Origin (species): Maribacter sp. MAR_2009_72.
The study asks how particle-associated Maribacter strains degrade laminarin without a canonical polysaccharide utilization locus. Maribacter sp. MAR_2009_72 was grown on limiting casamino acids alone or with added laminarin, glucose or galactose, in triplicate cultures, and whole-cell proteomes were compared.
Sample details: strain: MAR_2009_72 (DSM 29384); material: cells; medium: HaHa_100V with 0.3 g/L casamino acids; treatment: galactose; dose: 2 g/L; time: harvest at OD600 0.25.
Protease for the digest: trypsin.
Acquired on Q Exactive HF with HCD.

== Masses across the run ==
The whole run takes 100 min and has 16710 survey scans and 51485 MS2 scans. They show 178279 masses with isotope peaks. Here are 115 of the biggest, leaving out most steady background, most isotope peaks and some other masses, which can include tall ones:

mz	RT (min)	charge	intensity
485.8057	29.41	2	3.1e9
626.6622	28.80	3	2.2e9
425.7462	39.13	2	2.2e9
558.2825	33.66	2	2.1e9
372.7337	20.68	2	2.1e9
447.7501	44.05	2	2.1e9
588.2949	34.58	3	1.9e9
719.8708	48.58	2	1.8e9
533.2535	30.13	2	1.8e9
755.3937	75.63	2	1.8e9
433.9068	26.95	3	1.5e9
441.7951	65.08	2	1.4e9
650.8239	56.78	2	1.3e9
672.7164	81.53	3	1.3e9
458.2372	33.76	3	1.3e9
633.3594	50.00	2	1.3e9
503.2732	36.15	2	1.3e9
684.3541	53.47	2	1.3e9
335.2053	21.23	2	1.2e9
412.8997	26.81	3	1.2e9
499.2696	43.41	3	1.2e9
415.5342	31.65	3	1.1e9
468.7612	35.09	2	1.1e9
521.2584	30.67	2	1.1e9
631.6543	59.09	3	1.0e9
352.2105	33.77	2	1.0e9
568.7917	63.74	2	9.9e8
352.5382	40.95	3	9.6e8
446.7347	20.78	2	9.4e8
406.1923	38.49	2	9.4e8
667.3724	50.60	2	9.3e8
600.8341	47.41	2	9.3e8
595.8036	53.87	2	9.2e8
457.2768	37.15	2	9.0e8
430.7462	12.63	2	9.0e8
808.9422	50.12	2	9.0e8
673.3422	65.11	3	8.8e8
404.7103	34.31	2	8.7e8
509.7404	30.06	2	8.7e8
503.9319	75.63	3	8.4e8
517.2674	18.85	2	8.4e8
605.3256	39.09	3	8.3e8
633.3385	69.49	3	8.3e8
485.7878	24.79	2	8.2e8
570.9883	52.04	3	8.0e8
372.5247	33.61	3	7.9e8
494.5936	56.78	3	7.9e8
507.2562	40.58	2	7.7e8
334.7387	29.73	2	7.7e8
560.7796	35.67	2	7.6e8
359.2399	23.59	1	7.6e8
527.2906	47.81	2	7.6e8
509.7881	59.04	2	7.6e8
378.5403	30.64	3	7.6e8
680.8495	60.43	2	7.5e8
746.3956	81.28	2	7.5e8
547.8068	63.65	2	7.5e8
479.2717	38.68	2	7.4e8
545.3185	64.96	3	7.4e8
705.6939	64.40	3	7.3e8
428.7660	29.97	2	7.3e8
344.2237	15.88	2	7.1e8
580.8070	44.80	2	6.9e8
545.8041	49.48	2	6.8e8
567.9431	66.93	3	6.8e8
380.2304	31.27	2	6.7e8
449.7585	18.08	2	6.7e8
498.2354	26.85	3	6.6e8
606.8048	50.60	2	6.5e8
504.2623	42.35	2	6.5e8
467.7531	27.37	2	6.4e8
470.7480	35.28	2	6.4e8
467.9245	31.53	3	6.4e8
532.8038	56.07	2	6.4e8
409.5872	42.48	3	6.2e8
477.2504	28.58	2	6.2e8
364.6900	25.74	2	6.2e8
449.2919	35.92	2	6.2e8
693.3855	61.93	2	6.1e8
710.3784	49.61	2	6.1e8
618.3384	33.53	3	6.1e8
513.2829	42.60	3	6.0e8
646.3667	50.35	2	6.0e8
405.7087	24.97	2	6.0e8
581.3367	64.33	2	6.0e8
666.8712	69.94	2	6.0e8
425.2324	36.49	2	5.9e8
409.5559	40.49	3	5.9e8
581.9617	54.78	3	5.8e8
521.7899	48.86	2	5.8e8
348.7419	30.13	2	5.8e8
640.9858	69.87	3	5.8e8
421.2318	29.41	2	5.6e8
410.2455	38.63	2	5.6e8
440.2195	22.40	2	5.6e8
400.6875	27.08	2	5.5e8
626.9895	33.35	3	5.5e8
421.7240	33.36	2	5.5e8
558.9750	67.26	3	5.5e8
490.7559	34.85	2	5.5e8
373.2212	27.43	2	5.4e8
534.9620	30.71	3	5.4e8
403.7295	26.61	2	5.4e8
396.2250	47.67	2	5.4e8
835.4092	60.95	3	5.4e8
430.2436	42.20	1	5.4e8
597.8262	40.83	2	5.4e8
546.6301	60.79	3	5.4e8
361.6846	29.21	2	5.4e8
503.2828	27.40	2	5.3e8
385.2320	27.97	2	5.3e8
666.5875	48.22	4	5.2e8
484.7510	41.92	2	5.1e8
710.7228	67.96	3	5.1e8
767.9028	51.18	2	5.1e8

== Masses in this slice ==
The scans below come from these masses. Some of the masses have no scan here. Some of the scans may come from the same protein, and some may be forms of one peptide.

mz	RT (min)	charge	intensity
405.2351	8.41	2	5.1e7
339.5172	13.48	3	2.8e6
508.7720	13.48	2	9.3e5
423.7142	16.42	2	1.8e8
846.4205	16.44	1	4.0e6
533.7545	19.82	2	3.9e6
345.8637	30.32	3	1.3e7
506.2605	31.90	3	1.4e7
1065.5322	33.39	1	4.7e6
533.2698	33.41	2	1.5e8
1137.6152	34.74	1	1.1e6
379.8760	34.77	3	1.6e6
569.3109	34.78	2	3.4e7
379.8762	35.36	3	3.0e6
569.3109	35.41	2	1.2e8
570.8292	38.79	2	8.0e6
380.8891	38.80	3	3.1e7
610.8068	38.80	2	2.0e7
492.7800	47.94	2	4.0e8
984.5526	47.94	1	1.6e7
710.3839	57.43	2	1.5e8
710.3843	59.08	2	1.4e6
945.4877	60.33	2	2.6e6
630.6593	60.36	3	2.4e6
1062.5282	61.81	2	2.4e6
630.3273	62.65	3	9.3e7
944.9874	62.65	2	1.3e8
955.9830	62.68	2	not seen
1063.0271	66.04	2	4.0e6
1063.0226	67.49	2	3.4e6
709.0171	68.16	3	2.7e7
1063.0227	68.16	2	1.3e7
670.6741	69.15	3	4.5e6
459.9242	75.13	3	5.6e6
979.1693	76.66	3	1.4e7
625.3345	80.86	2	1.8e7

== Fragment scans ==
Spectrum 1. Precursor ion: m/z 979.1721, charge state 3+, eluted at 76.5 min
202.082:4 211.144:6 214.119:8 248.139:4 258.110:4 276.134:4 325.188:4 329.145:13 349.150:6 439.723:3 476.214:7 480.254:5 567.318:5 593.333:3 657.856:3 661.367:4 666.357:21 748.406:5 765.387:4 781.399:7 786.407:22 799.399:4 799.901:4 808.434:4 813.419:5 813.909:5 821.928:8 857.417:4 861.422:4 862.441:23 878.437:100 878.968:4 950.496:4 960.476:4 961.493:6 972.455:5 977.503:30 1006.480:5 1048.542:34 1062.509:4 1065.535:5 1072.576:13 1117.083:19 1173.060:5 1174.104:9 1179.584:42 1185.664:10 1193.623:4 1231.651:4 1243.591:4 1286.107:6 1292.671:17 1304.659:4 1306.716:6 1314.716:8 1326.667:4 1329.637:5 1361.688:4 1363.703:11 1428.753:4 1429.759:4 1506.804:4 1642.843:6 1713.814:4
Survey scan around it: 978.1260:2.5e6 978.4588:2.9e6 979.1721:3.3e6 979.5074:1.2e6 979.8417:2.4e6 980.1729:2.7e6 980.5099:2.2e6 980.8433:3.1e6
Ranking:
1. NVDFINPDDVQTATVLKDAAAASIYGAR	fairly high
Fragment ions: b2 (214.119); internal DAA (258.110); internal INP (325.188); b3 (329.145); b4 (476.214); y6 (666.357); y8 (808.434); y9-17 (862.441); y10 (950.496); y11 (1065.535); y22^2 (1117.083); y23^2 (1174.104); y12 (1193.623); y13 (1306.716); y26^2 (1361.688)

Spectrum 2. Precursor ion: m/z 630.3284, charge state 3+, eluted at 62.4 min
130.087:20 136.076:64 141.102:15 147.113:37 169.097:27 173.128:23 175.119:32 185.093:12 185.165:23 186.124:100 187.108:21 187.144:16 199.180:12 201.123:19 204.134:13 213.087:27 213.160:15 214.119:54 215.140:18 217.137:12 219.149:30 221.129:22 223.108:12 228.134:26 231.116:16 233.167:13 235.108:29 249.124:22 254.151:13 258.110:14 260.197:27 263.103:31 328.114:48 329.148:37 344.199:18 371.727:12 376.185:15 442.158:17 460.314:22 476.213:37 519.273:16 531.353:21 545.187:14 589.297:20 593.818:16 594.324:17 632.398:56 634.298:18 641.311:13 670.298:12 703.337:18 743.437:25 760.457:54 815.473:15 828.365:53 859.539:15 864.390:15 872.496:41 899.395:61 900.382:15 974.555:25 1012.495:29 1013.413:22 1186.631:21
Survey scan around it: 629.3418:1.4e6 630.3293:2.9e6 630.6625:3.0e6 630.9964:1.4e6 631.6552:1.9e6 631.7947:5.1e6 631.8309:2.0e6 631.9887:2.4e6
Against scan 1, the neutral mass is about 1046.53 Da lighter. Shared peaks include scan 1's b2, b3 and b4. Shifted by that mass, divided by the ion's charge: that scan's y22^2 to 593.818 (y11^2 here).
Ranking:
1. NVDFINPDDVQTATVLK	high
Fragment ions: y1-17 (130.087); y1 (147.113); a2 (186.124); b2 (214.119); y2 (260.197); internal PDD (328.114); b3 (329.148); y7-18^2 (371.727); internal DFI (376.185); internal NPDD (442.158); y4 (460.314); b4 (476.213); y5 (531.353); b5 (589.297); y11^2 (593.818); y11^2+i (594.324); y6 (632.398); b6 (703.337); y7-17 (743.437); y7 (760.457); y9 (974.555); b9-17 (1013.413); y11 (1186.631)

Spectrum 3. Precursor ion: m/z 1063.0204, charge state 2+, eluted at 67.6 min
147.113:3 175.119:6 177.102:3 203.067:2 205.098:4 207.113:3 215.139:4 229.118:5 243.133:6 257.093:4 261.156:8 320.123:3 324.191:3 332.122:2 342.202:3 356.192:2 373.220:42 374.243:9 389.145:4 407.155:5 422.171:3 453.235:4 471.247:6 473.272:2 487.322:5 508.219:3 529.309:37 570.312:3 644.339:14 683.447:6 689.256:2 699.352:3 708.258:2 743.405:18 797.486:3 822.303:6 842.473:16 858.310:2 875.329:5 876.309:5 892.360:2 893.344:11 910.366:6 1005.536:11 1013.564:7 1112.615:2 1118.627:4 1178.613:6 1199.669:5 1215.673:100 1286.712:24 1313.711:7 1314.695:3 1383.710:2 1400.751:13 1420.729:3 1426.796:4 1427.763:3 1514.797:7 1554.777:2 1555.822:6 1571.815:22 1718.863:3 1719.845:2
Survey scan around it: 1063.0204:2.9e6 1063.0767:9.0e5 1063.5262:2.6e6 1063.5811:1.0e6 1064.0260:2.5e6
Ranking:
1. GFN[+0.9840]SFGNNAPLYVVDGVPTR	high
Fragment ions: y1 (175.119); a2 (177.102); internal N[+0.9840]S (203.067); b2 (205.098); b3 (320.123); y3-17 (356.192); y3 (373.220); b4-18 (389.145); b4 (407.155); y5 (529.309); y6 (644.339); b7-17 (708.258); y7 (743.405); b8-17 (822.303); y8 (842.473); b9-18 (892.360); b9-17 (893.344); b9 (910.366); y9 (1005.536); y10 (1118.627); y11 (1215.673); y12 (1286.712); y13 (1400.751); y14 (1514.797); y15-17 (1554.777); y15 (1571.815)

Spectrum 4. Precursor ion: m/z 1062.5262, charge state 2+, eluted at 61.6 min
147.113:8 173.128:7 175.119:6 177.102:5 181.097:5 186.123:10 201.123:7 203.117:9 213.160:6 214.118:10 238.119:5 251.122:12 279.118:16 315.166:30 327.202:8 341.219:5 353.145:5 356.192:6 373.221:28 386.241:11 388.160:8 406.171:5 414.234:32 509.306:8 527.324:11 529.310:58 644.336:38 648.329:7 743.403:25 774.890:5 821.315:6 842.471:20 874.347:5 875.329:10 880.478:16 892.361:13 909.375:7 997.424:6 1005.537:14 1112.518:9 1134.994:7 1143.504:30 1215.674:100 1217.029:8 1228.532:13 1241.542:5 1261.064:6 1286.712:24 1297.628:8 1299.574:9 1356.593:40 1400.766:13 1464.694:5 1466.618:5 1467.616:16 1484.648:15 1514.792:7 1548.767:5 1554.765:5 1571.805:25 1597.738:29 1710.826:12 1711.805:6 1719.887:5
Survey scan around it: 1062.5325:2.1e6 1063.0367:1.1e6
Compared with scan 3, this peptide measures about 0.99 Da lighter. Shared peaks include that scan's y7, y8, y9, y11, y12, y13, y14 and y15. Moved by the same mass: that scan's b4 to 406.171, b9 to 909.375.
Ranking:
1. GFNSFGNNAPLYVVDGVPTR	high
Fragment ions: y1 (175.119); a2 (177.102); y3-17 (356.192); y3 (373.221); b4-18 (388.160); b4 (406.171); y5 (529.310); y6 (644.336); y7 (743.403); b8-17 (821.315); y8 (842.471); b9-17 (892.361); b9 (909.375); y9 (1005.537); y11 (1215.674); y12 (1286.712); y13 (1400.766); y14 (1514.792); y15 (1571.805)

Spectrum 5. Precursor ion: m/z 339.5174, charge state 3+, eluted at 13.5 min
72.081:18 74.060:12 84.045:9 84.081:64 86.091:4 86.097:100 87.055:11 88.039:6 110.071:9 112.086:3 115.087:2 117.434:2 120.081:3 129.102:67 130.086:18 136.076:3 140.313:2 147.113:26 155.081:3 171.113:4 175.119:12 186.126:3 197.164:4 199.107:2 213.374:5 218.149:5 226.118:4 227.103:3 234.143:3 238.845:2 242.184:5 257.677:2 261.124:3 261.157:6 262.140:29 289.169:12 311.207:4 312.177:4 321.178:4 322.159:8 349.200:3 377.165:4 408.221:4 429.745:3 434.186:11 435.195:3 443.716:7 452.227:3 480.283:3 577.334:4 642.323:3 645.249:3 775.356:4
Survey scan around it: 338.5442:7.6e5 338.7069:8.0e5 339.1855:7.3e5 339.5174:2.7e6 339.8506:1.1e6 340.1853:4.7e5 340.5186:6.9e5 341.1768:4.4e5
Ranking:
1. LKLNNGDDK	high
Fragment ions: y1^2 (74.060); imm. K-17 (84.081); imm. L/I (86.097); imm. N (87.055); imm. D (88.039); y1-18 (129.102); y1-17 (130.086); y1 (147.113); b2 (242.184); y2 (262.140); b6-17^2 (312.177); y3 (377.165); y4 (434.186); y8-17^2 (443.716); y8^2 (452.227); y6-17 (645.249); y7 (775.356)

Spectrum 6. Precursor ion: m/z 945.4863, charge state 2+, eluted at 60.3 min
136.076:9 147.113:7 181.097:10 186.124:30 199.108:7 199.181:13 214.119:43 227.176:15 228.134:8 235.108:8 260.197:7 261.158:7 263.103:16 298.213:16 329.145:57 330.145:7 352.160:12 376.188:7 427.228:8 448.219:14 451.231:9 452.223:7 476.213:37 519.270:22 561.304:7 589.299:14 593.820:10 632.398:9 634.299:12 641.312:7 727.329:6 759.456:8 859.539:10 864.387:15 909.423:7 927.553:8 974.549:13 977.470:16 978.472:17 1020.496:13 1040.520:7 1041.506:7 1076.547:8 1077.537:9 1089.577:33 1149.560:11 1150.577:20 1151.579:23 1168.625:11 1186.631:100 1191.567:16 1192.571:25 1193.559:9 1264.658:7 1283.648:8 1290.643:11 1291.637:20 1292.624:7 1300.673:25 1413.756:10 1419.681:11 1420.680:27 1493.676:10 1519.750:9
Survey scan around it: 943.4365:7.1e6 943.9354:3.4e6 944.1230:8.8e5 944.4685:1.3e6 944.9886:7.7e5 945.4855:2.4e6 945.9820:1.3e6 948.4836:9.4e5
Ranking:
1. NVDFINPDDVQTATVLK at M+1	high
Fragment ions: y1 (147.113); a2 (186.124); b2 (214.119); internal IN (228.134); internal DF-28 (235.108); y2 (260.197); internal FI (261.158); internal DF (263.103); b3 (329.145); internal DFI (376.188); a4 (448.219); b4 (476.213); a5 (561.304); b5 (589.299); y11^2 (593.820); y6 (632.398); y9 (974.549); y10 (1089.577); y11-18 (1168.625); y11 (1186.631); y12-17 (1283.648); y12 (1300.673); y13 (1413.756)

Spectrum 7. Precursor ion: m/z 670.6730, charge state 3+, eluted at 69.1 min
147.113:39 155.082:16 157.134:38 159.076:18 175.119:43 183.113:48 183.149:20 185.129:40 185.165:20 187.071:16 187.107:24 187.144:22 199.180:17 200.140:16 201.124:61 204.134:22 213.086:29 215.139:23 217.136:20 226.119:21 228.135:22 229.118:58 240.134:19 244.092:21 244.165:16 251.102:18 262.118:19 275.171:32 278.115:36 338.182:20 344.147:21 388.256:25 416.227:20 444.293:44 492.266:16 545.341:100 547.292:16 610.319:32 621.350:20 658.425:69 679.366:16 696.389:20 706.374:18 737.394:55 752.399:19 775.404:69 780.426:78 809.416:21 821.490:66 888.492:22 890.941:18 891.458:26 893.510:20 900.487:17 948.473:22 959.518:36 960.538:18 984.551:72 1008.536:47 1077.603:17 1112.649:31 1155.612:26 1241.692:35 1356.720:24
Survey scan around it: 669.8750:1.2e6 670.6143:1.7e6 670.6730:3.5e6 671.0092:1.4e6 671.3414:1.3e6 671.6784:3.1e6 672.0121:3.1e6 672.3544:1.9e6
Ranking:
1. LDYNFDEKYYLTGVLR at M+1	high
Fragment ions: y1 (175.119); a2 (201.124); b2 (229.118); y4 (444.293); y5 (545.341); y10^2 (621.350); y6 (658.425); y12^2 (752.399); y13^2 (809.416); y7 (821.490); y15^2 (948.473); y8 (984.551); y9 (1112.649); y10 (1241.692); y11 (1356.720)

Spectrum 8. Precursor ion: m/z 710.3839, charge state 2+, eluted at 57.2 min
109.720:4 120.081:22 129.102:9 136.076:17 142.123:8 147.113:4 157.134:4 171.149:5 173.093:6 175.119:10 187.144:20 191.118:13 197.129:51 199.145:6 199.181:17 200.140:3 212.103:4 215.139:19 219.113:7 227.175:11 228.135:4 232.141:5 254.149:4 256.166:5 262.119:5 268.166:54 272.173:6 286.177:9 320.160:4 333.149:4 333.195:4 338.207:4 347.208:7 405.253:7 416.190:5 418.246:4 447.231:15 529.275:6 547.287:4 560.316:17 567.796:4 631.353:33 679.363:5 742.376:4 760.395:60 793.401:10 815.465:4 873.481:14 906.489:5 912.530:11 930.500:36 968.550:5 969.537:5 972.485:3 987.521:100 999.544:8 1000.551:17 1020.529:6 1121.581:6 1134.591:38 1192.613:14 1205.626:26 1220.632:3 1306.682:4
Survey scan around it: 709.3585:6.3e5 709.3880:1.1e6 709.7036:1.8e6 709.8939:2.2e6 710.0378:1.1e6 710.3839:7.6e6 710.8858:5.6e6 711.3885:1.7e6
Ranking:
1. ITAFGGIEALNTGR	low
2. LTAFGGIEALNTGR	low
Fragment ions (first sequence): imm. F (120.081); internal TA (173.093); y1 (175.119); a2 (187.144); internal AF-28 (191.118); b2-18 (197.129); internal LN-28 (200.140); b2 (215.139); internal AF (219.113); internal LN (228.135); y2 (232.141); internal FGG (262.119); b3-18 (268.166); b3 (286.177); internal TAF (320.160); y4 (447.231); b6-18 (529.275); b6 (547.287); y5 (560.316); y11^2 (567.796); y6 (631.353); y7 (760.395); y8 (873.481); y9 (930.500); y10 (987.521); y11 (1134.591); y12 (1205.626); y13 (1306.682)

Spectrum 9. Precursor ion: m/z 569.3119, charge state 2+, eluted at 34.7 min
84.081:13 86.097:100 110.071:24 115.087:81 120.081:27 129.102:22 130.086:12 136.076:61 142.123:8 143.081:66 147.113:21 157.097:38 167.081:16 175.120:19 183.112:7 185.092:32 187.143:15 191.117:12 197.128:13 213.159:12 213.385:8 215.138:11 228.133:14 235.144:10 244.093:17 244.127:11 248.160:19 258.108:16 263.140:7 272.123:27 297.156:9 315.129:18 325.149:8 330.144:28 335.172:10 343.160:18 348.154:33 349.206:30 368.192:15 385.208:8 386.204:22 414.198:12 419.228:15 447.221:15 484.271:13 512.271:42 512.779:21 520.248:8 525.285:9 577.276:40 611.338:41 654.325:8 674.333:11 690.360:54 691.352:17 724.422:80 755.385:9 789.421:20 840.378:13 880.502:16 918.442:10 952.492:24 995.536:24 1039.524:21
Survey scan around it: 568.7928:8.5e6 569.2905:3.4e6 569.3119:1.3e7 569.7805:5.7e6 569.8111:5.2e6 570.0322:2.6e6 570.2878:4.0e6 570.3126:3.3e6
Ranking:
1. AAN[+0.9840]GVIVYTTK	high
Fragment ions: imm. K-17 (84.081); imm. L/I (86.097); a2 (115.087); y1-18 (129.102); y1-17 (130.086); imm. Y (136.076); b2 (143.081); y1 (147.113); internal GV (157.097); internal VI (213.159); internal VY-28 (235.144); internal AN[+0.9840]G (244.093); y2 (248.160); b3 (258.108); internal VY (263.140); internal N[+0.9840]GV (272.123); b4 (315.129); internal AN[+0.9840]GV (343.160); y3 (349.206); internal N[+0.9840]GVI (385.208); a5 (386.204); b5 (414.198); y4 (512.271); y5 (611.338); y6 (724.422); y9 (995.536)

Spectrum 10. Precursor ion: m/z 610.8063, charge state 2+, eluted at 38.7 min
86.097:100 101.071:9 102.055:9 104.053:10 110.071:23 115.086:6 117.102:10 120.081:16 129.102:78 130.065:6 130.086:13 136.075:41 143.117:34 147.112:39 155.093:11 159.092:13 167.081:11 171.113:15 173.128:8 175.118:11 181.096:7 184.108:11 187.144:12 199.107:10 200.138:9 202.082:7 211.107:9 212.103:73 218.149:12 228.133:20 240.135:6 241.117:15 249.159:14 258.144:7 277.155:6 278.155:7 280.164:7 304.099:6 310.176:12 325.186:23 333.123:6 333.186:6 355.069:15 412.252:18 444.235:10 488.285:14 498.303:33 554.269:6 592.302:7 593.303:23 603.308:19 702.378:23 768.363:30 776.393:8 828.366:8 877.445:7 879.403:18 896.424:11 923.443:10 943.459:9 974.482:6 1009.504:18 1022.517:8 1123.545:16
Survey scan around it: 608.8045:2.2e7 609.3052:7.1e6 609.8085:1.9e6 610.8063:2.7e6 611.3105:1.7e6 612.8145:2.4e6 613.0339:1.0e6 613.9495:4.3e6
Ranking:
1. PNLQGTNWYK	high
Fragment ions: imm. L/I (86.097); imm. Q (101.071); y1-18 (129.102); y1-17 (130.086); imm. Y (136.075); y1 (147.112); imm. W (159.092); a2 (184.108); internal NL-28 (200.138); b2 (212.103); internal NL (228.133); y2 (310.176); b3 (325.186); b6-18 (593.303); y6 (768.363); y7-17 (879.403); y7 (896.424); y8 (1009.504); y9 (1123.545)

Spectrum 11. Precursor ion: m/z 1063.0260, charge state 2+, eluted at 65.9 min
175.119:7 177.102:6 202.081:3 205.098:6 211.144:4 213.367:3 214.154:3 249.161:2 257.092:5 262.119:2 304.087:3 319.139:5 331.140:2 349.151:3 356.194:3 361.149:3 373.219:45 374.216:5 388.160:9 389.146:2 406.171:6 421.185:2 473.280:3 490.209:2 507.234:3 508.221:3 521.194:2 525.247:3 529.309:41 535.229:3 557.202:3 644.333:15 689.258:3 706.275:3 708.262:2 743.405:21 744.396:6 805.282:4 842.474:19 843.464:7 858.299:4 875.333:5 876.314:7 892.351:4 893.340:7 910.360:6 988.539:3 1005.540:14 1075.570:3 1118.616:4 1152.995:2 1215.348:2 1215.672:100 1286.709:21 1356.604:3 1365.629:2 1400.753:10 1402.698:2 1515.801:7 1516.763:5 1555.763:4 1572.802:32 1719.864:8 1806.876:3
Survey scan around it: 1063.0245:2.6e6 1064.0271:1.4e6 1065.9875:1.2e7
The same precursor as scan 3, but 2 min earlier. A modification may sit on another residue here, which would move the fragments between the two sites. Shared peaks include that scan's y6, y7, y8, y9, y10, y11, y12 and y13.
Ranking:
1. GFNSFGN[+0.9840]NAPLYVVDGVPTR	high
Fragment ions: y1 (175.119); a2 (177.102); internal NS (202.081); b2 (205.098); internal PL (211.144); internal FN (262.119); b3 (319.139); internal FNS-18 (331.140); internal FNS (349.151); y3-17 (356.194); y3 (373.219); b4-18 (388.160); b4-17 (389.146); b4 (406.171); y5 (529.309); b5-18 (535.229); y6 (644.333); b7-17 (708.262); y7 (743.405); y8 (842.474); b9-18 (892.351); b9-17 (893.340); b9 (910.360); y9 (1005.540); y10 (1118.616); y11 (1215.672); y12 (1286.709); y13 (1400.753); y15-17 (1555.763); y15 (1572.802); y16 (1719.864)

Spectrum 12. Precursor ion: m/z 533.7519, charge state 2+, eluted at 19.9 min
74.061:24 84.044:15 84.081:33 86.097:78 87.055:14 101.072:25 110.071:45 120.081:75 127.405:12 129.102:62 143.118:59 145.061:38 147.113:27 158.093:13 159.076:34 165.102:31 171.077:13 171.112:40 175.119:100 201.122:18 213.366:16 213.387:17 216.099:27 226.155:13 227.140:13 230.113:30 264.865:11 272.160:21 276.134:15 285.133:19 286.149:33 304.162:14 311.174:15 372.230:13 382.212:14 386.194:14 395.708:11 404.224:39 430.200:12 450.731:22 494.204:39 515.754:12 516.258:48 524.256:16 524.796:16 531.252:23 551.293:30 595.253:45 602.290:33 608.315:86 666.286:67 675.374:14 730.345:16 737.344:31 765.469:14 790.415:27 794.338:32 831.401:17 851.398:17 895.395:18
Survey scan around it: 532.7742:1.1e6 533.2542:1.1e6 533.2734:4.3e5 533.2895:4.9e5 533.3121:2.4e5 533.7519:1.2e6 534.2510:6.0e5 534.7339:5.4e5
Ranking:
1. SGANEGFAASR	high
Fragment ions: imm. E-18 (84.044); imm. N (87.055); imm. F (120.081); b2 (145.061); y1-17 (158.093); y1 (175.119); b3 (216.099); internal AAS (230.113); internal GFA (276.134); y4 (404.224); y5 (551.293); y6 (608.315); y8 (851.398)

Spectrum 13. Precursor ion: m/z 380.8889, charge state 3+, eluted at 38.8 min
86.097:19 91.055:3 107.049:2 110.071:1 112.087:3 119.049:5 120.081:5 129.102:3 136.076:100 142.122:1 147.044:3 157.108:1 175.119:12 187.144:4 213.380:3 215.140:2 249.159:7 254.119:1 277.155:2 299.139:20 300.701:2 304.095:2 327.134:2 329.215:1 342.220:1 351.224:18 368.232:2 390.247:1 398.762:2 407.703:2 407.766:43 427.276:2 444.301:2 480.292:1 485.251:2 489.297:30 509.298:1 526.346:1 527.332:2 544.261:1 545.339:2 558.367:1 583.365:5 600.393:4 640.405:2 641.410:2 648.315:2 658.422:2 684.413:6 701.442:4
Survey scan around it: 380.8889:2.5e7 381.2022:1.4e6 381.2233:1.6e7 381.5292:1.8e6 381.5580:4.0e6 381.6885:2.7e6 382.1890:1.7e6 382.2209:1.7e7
Ranking:
1. YYLTGVLRR	fairly high
2. YYLTGVIRR	very low
Fragment ions (first sequence): imm. L/I (86.097); imm. R-17 (112.087); imm. Y (136.076); y1-18 (157.108); y1 (175.119); internal LT-28 (187.144); internal LT (215.140); internal YL-28 (249.159); internal YL (277.155); a2 (299.139); y5^2 (300.701); b2 (327.134); y6-18^2 (342.220); y6^2 (351.224); y7-18^2 (398.762); y7^2 (407.766); y3-17 (427.276); y3 (444.301); y8-18^2 (480.292); y8^2 (489.297); y4-17 (526.346); y5-17 (583.365); y5 (600.393); y6-17 (684.413); y6 (701.442)

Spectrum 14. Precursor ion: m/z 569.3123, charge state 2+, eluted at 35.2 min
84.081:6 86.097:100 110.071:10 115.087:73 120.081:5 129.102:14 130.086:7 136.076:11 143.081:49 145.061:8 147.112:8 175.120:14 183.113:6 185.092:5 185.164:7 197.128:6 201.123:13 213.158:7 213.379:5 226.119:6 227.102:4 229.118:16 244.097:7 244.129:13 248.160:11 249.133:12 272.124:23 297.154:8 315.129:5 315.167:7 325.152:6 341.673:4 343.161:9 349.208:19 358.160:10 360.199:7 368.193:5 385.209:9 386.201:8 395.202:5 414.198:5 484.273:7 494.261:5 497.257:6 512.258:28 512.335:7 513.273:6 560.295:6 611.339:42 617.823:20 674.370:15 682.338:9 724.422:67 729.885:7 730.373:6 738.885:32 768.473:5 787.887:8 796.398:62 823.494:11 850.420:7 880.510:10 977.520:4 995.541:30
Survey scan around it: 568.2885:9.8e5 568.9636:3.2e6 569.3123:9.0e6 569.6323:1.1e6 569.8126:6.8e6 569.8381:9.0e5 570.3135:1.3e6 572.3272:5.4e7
The same precursor as scan 9. Shared peaks include scan 9's b4, b5, y1, y2, y3, y5, y6 and y9.
Ranking:
1. AAN[+0.9840]GVIVYTTK	high
Fragment ions: imm. K-17 (84.081); imm. L/I (86.097); a2 (115.087); y1-18 (129.102); y1-17 (130.086); imm. Y (136.076); b2 (143.081); y1 (147.112); internal VI-28 (185.164); internal VI (213.158); y2 (248.160); internal N[+0.9840]GV (272.124); b4 (315.129); internal AN[+0.9840]GV (343.161); y3 (349.208); internal N[+0.9840]GVI (385.209); a5 (386.201); b5 (414.198); y4-18 (494.261); y5 (611.339); y6 (724.422); y7 (823.494); y8 (880.510); y9-18 (977.520); y9 (995.541)

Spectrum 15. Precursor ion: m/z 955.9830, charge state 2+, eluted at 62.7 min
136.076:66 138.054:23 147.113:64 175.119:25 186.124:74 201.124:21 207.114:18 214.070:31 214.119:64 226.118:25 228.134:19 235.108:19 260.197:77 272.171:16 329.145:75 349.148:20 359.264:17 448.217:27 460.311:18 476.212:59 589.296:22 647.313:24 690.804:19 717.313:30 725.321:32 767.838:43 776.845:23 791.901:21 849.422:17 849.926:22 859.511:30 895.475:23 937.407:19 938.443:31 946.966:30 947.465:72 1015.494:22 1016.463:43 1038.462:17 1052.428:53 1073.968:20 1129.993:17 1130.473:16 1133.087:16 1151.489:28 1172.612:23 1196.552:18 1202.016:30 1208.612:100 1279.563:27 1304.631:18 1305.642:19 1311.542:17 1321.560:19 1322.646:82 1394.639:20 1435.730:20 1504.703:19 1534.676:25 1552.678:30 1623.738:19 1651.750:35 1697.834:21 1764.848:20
Against scan 2, the neutral mass is about 21.99 Da heavier. The peaks in common include that scan's b2, b3, b4, b5, y1, y2 and y4. Shifted by that mass: that scan's y11 to 1208.612.
Ranking:
1. NVDFINPDDVQTATVLK + a sodium ion in place of a proton (+21.982 Da) (site open)	fairly high
Fragment ions: y1 (147.113); a2 (186.124); internal TV (201.124); b2 (214.119); internal IN (228.134); y2 (260.197); b3 (329.145); y3 (359.264); a4 (448.217); y4 (460.311); b4 (476.212); b5 (589.296); y14^2 (791.901); y15^2 (849.422); y15^2+i (849.926); y8 (859.511); b8 (937.407); precursor-18^2 (946.966); precursor-17^2 (947.465); b9 (1052.428); b10 (1151.489); y11 (1208.612); b11 (1279.563); y12-18 (1304.631); y12-17 (1305.642); y12 (1322.646); y13 (1435.730); b14-18 (1534.676); b14 (1552.678); b15 (1651.750); y15 (1697.834); b16 (1764.848)

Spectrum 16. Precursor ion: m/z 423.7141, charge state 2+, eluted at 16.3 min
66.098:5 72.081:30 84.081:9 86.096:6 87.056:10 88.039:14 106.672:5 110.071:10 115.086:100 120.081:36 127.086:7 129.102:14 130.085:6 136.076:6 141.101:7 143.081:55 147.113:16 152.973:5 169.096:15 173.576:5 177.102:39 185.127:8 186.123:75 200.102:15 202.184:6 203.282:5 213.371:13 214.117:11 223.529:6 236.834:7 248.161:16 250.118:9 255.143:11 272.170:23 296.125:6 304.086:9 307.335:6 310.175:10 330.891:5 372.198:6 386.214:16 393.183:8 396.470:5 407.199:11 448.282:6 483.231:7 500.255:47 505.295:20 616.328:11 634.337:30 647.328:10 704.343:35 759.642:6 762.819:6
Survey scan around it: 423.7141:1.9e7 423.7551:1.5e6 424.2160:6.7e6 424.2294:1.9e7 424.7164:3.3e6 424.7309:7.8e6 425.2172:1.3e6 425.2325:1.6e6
Ranking:
1. AAGFNNPR	high
Fragment ions: imm. N (87.056); a2 (115.086); imm. F (120.081); b2 (143.081); b3 (200.102); y2-17 (255.143); y2 (272.170); y3 (386.214); y4-17 (483.231); y4 (500.255); y5 (647.328); y6 (704.343)

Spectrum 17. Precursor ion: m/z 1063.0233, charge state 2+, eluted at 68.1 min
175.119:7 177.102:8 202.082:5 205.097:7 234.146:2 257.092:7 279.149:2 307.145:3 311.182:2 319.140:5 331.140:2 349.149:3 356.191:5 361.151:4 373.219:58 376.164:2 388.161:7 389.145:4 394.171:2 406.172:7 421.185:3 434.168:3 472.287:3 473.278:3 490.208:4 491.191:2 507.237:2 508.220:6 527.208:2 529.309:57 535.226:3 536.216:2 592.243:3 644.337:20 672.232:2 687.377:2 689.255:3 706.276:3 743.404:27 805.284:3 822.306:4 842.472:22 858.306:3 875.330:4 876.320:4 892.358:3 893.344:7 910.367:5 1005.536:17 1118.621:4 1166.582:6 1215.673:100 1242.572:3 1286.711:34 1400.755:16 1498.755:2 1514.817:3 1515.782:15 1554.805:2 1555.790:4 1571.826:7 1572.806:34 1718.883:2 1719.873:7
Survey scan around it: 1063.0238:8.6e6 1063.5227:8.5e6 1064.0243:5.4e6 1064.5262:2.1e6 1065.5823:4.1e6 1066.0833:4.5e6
Same precursor as scan 11, but 2 min later. The peaks in common include scan 11's y8, y9, y10, y11, y12, y13, y15 and y16.
Ranking:
1. GFNSFGN[+0.9840]NAPLYVVDGVPTR	high
Fragment ions: y1 (175.119); a2 (177.102); internal NS (202.082); b2 (205.097); b3 (319.140); internal FNS-18 (331.140); internal FNS (349.149); y3-17 (356.191); y3 (373.219); b4-18 (388.161); b4-17 (389.145); b4 (406.172); internal FGN[+0.9840]N (434.168); y4 (472.287); internal PLYV (473.278); y5 (529.309); b5-18 (535.226); b5-17 (536.216); y6 (644.337); y7 (743.404); b8-17 (822.306); y8 (842.472); b9-18 (892.358); b9-17 (893.344); b9 (910.367); y9 (1005.536); y10 (1118.621); y11 (1215.673); y12 (1286.711); y13 (1400.755); y14-17 (1498.755); y14 (1515.782); y15 (1572.806); y16 (1719.873)

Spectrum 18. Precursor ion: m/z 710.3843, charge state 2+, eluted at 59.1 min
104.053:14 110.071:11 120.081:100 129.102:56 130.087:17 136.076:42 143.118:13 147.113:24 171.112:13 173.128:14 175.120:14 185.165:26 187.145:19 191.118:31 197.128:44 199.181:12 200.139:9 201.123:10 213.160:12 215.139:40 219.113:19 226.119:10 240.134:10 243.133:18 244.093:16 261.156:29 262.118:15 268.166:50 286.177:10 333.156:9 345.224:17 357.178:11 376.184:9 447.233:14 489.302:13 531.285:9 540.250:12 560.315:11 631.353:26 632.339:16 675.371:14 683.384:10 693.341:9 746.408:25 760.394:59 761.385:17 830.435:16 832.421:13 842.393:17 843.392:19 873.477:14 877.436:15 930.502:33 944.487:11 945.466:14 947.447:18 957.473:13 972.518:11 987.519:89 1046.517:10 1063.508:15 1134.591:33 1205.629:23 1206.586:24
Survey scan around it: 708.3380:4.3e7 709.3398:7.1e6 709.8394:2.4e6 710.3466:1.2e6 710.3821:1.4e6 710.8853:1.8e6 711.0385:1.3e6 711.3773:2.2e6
Ranking:
1. ITAFGGIEALNTGR	low
2. LTAFGGIEALNTGR	low
Fragment ions (first sequence): imm. F (120.081); internal GI-28 (143.118); internal GI (171.112); y1 (175.120); a2 (187.145); internal AF-28 (191.118); b2-18 (197.128); b2 (215.139); internal AF (219.113); internal IE (243.133); internal FGG (262.118); b3-18 (268.166); b3 (286.177); internal AFGG (333.156); internal GGIE (357.178); y4 (447.233); y5 (560.315); y6 (631.353); y7 (760.394); y8 (873.477); y9 (930.502); y10 (987.519); y11 (1134.591); y12 (1205.629)

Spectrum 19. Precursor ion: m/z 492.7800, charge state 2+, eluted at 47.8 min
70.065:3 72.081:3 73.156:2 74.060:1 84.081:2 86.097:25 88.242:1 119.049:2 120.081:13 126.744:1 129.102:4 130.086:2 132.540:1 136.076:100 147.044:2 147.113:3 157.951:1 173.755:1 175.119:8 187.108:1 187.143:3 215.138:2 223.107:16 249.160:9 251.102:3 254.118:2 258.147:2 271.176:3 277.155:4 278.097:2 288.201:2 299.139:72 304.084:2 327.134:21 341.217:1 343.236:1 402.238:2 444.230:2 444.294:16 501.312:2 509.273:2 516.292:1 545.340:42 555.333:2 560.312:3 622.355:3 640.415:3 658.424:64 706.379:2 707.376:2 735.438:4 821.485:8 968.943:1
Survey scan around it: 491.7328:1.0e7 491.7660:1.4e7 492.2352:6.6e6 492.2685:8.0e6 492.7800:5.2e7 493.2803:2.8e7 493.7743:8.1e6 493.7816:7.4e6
Compared with scan 13, the neutral mass is about 156.10 Da lighter. Shared peaks include that scan's b2 and y1. Moved by the same mass: that scan's y3 to 288.201 (y2 here), y5 to 444.294 (y4 here), y6 to 545.340 (y5 here).
Ranking:
1. YYLTGVLR	fairly high
2. YYLTGVIR	very low
Fragment ions (first sequence): imm. V (72.081); imm. T (74.060); imm. L/I (86.097); imm. Y (136.076); y1 (175.119); internal LT-28 (187.143); internal LT (215.138); internal YL-28 (249.160); internal TGV (258.147); y2-17 (271.176); internal YL (277.155); y2 (288.201); a2 (299.139); b2 (327.134); y7-18^2 (402.238); y4 (444.294); y5 (545.340); y6-18 (640.415); y6 (658.424); y7 (821.485)

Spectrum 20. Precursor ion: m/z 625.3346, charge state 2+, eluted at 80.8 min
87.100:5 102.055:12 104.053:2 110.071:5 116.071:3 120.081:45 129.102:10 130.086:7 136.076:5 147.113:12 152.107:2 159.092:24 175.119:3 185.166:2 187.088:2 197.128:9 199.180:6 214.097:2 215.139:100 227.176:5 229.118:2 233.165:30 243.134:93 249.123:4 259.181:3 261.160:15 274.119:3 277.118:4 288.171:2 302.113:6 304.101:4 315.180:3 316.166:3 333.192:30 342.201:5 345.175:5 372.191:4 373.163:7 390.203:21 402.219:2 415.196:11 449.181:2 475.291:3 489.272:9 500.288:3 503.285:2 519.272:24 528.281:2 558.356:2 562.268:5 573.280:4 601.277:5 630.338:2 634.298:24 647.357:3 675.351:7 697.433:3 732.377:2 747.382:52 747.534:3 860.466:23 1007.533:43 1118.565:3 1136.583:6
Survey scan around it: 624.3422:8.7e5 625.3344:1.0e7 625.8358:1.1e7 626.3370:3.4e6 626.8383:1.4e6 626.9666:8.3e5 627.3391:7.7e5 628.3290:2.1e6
Ranking:
1. LEFILDWWK	high
Fragment ions: imm. E (102.055); imm. F (120.081); y1-18 (129.102); y1-17 (130.086); y1 (147.113); imm. W (159.092); internal IL-28 (199.180); a2 (215.139); internal IL (227.176); internal LD (229.118); internal FI-28 (233.165); b2 (243.134); internal EF-28 (249.123); internal FI (261.160); internal DW-28 (274.119); internal EF (277.118); internal DW (302.113); y2-18 (315.180); y2-17 (316.166); y2 (333.192); internal ILD (342.201); b3-18 (372.191); internal WW (373.163); b3 (390.203); internal LDW (415.196); a4 (475.291); internal FILD (489.272); b4 (503.285); y3 (519.272); internal ILDW (528.281); internal LDWW (601.277); y4 (634.298); y5 (747.382); y6 (860.466); y7 (1007.533); y8-18 (1118.565); y8 (1136.583)

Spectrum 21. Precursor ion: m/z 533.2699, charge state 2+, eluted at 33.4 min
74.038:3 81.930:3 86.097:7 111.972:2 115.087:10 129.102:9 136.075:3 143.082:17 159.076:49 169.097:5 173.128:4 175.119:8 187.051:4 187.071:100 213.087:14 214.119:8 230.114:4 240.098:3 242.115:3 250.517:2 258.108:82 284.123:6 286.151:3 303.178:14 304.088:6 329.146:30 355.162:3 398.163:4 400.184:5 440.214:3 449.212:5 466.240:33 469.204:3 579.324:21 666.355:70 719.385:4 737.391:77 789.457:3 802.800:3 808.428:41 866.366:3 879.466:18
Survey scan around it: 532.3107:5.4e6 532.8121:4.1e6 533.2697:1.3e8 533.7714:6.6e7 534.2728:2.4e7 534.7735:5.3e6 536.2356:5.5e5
Ranking:
1. DAAAASIYGAR	high
Fragment ions: imm. L/I (86.097); internal AA-28 (115.087); imm. Y (136.075); internal AA (143.082); a2 (159.076); y1 (175.119); b2 (187.071); internal AAA (214.119); a3 (230.114); b3-18 (240.098); b3 (258.108); y3-17 (286.151); y3 (303.178); b4 (329.146); b5 (400.184); y4-17 (449.212); y4 (466.240); b6-18 (469.204); y5 (579.324); y6 (666.355); y7-18 (719.385); y7 (737.391); y8 (808.428); y9 (879.466)

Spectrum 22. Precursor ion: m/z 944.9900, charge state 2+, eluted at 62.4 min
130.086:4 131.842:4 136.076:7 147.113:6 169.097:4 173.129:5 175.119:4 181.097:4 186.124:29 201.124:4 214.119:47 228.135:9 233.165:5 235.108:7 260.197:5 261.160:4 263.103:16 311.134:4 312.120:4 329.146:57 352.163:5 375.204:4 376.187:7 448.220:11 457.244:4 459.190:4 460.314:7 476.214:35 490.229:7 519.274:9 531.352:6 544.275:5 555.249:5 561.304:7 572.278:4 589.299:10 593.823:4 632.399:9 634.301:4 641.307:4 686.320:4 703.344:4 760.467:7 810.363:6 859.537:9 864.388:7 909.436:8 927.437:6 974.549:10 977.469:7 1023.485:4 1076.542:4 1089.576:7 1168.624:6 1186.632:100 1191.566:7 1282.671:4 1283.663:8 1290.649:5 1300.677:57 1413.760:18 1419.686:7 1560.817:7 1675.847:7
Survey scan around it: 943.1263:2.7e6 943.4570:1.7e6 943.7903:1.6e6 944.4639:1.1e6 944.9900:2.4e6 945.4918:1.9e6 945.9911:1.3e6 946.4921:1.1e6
The same neutral mass as scan 2, in a different charge state and at about the same time. Shared peaks include scan 2's y2, y4, y5, y6, y7, y9, y11 and y11^2.
Ranking:
1. NVDFINPDDVQTATVLK	high
Fragment ions: y1-17 (130.086); y1 (147.113); internal TV-28 (173.129); a2 (186.124); internal TV (201.124); b2 (214.119); internal IN (228.135); internal FI-28 (233.165); internal DF-28 (235.108); y2 (260.197); internal FI (261.160); internal DF (263.103); b3-18 (311.134); b3-17 (312.120); b3 (329.146); internal FIN (375.204); internal DFI (376.187); a4 (448.220); b4-17 (459.190); y4 (460.314); b4 (476.214); internal DFIN (490.229); y5 (531.352); a5 (561.304); b5-17 (572.278); b5 (589.299); y11^2 (593.823); y6 (632.399); b6-17 (686.320); b6 (703.344); y7 (760.467); y9 (974.549); y10 (1089.576); y11-18 (1168.624); y11 (1186.632); y12-18 (1282.671); y12-17 (1283.663); y12 (1300.677); y13 (1413.760); y14 (1560.817); y15 (1675.847)

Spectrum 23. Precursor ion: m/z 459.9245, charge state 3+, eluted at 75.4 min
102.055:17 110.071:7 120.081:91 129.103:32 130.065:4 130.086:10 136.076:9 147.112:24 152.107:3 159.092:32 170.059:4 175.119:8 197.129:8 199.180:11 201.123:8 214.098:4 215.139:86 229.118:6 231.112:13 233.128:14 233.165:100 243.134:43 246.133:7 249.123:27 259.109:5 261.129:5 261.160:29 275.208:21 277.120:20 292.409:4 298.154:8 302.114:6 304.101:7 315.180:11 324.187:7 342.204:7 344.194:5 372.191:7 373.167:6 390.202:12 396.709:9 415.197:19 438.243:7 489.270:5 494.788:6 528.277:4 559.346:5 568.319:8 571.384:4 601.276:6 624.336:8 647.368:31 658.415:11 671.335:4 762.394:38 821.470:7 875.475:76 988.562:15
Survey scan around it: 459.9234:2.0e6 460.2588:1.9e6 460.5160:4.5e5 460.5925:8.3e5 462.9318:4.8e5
Compared with scan 20, the neutral mass is about 128.10 Da heavier. Shared peaks include scan 20's b2, b3 and y1. Moved by the same mass: that scan's y3 to 647.368 (y4 here), y4 to 762.394 (y5 here), y5 to 875.475 (y6 here), y6 to 988.562 (y7 here).
Ranking:
1. LEFILDWWKK	high
Fragment ions: imm. E (102.055); imm. F (120.081); y1-18 (129.103); y1-17 (130.086); y1 (147.112); imm. W (159.092); internal LD-28 (201.123); a2 (215.139); internal LD (229.118); internal FI-28 (233.165); b2 (243.134); internal EF-28 (249.123); internal EF-18 (259.109); internal FI (261.160); y2 (275.208); internal EF (277.120); internal DW (302.114); internal WK (315.180); y4^2 (324.187); internal ILD (342.204); b3-18 (372.191); internal WW (373.167); b3 (390.202); internal LDW (415.197); y6^2 (438.243); internal FILD (489.270); y7^2 (494.788); y8^2 (568.319); internal LDWW (601.276); y4 (647.368); y5 (762.394); y6 (875.475); y7 (988.562)

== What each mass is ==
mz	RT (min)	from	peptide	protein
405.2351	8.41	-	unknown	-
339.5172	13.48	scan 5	LKLNNGDDK	TonB-dependent receptor (A0ABU7IW86)
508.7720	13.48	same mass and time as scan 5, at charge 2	LKLNNGDDK	TonB-dependent receptor (A0ABU7IW86)
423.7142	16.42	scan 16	AAGFNNPR	TonB-dependent receptor (A0ABU7IW86)
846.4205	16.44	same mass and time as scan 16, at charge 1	AAGFNNPR	TonB-dependent receptor (A0ABU7IW86)
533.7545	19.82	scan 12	SGANEGFAASR	TonB-dependent receptor (A0ABU7IW86)
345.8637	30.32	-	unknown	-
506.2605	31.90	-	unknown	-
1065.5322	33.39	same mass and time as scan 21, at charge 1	DAAAASIYGAR	TonB-dependent receptor (A0ABU7IW86)
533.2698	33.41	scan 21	DAAAASIYGAR	TonB-dependent receptor (A0ABU7IW86)
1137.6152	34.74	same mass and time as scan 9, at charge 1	AAN[+0.9840]GVIVYTTK	TonB-dependent receptor (A0ABU7IW86)
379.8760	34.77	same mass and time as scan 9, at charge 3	AAN[+0.9840]GVIVYTTK	TonB-dependent receptor (A0ABU7IW86)
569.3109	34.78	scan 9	AAN[+0.9840]GVIVYTTK	TonB-dependent receptor (A0ABU7IW86)
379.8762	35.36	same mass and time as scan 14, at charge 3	AAN[+0.9840]GVIVYTTK	TonB-dependent receptor (A0ABU7IW86)
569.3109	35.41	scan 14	AAN[+0.9840]GVIVYTTK	TonB-dependent receptor (A0ABU7IW86)
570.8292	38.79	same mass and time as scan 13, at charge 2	YYLTGVLRR	TonB-dependent receptor (A0ABU7IW86)
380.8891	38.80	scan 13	YYLTGVLRR	TonB-dependent receptor (A0ABU7IW86)
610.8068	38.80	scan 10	PNLQGTNWYK	TonB-dependent receptor (A0ABU7IW86)
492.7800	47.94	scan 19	YYLTGVLR	TonB-dependent receptor (A0ABU7IW86)
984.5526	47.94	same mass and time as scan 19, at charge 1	YYLTGVLR	TonB-dependent receptor (A0ABU7IW86)
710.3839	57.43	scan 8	ITAFGGIEALNTGR (I or L uncertain)	TonB-dependent receptor (A0ABU7IW86)
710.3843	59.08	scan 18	ITAFGGIEALNTGR (I or L uncertain)	TonB-dependent receptor (A0ABU7IW86)
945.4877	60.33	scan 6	NVDFINPDDVQTATVLK at M+1	TonB-dependent receptor (A0ABU7IW86)
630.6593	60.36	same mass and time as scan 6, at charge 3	NVDFINPDDVQTATVLK at M+1	TonB-dependent receptor (A0ABU7IW86)
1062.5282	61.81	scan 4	GFNSFGNNAPLYVVDGVPTR	TonB-dependent receptor (A0ABU7IW86)
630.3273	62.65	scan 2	NVDFINPDDVQTATVLK	TonB-dependent receptor (A0ABU7IW86)
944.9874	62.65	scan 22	NVDFINPDDVQTATVLK	TonB-dependent receptor (A0ABU7IW86)
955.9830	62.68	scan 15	NVDFINPDDVQTATVLK and a sodium ion in place of a proton (+21.982 Da), position not fixed by the fragments	TonB-dependent receptor (A0ABU7IW86)
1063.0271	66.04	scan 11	GFNSFGN[+0.9840]NAPLYVVDGVPTR	TonB-dependent receptor (A0ABU7IW86)
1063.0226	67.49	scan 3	GFN[+0.9840]SFGNNAPLYVVDGVPTR	TonB-dependent receptor (A0ABU7IW86)
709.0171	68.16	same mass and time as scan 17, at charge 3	GFNSFGN[+0.9840]NAPLYVVDGVPTR	TonB-dependent receptor (A0ABU7IW86)
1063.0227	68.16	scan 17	GFNSFGN[+0.9840]NAPLYVVDGVPTR	TonB-dependent receptor (A0ABU7IW86)
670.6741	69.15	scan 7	LDYNFDEKYYLTGVLR at M+1	TonB-dependent receptor (A0ABU7IW86)
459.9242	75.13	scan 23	LEFILDWWKK	TonB-dependent receptor (A0ABU7IW86)
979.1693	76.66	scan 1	NVDFINPDDVQTATVLKDAAAASIYGAR	TonB-dependent receptor (A0ABU7IW86)
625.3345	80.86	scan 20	LEFILDWWK	TonB-dependent receptor (A0ABU7IW86)

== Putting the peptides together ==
- Scans 1, 2, 3, 4, 5, 6, 7, 8, 9, 10, 11, 12, 13, 14, 15, 16, 17, 18, 19, 20, 21, 22 and 23: 15 peptides of TonB-dependent receptor (V1I91_14010, A0ABU7IW86, Maribacter cobaltidurans). These scans cover residues 196-254, 362-371, 486-493, 499-507, 588-601, 647-663, 742-752 and 779-788 of its 1103 residues.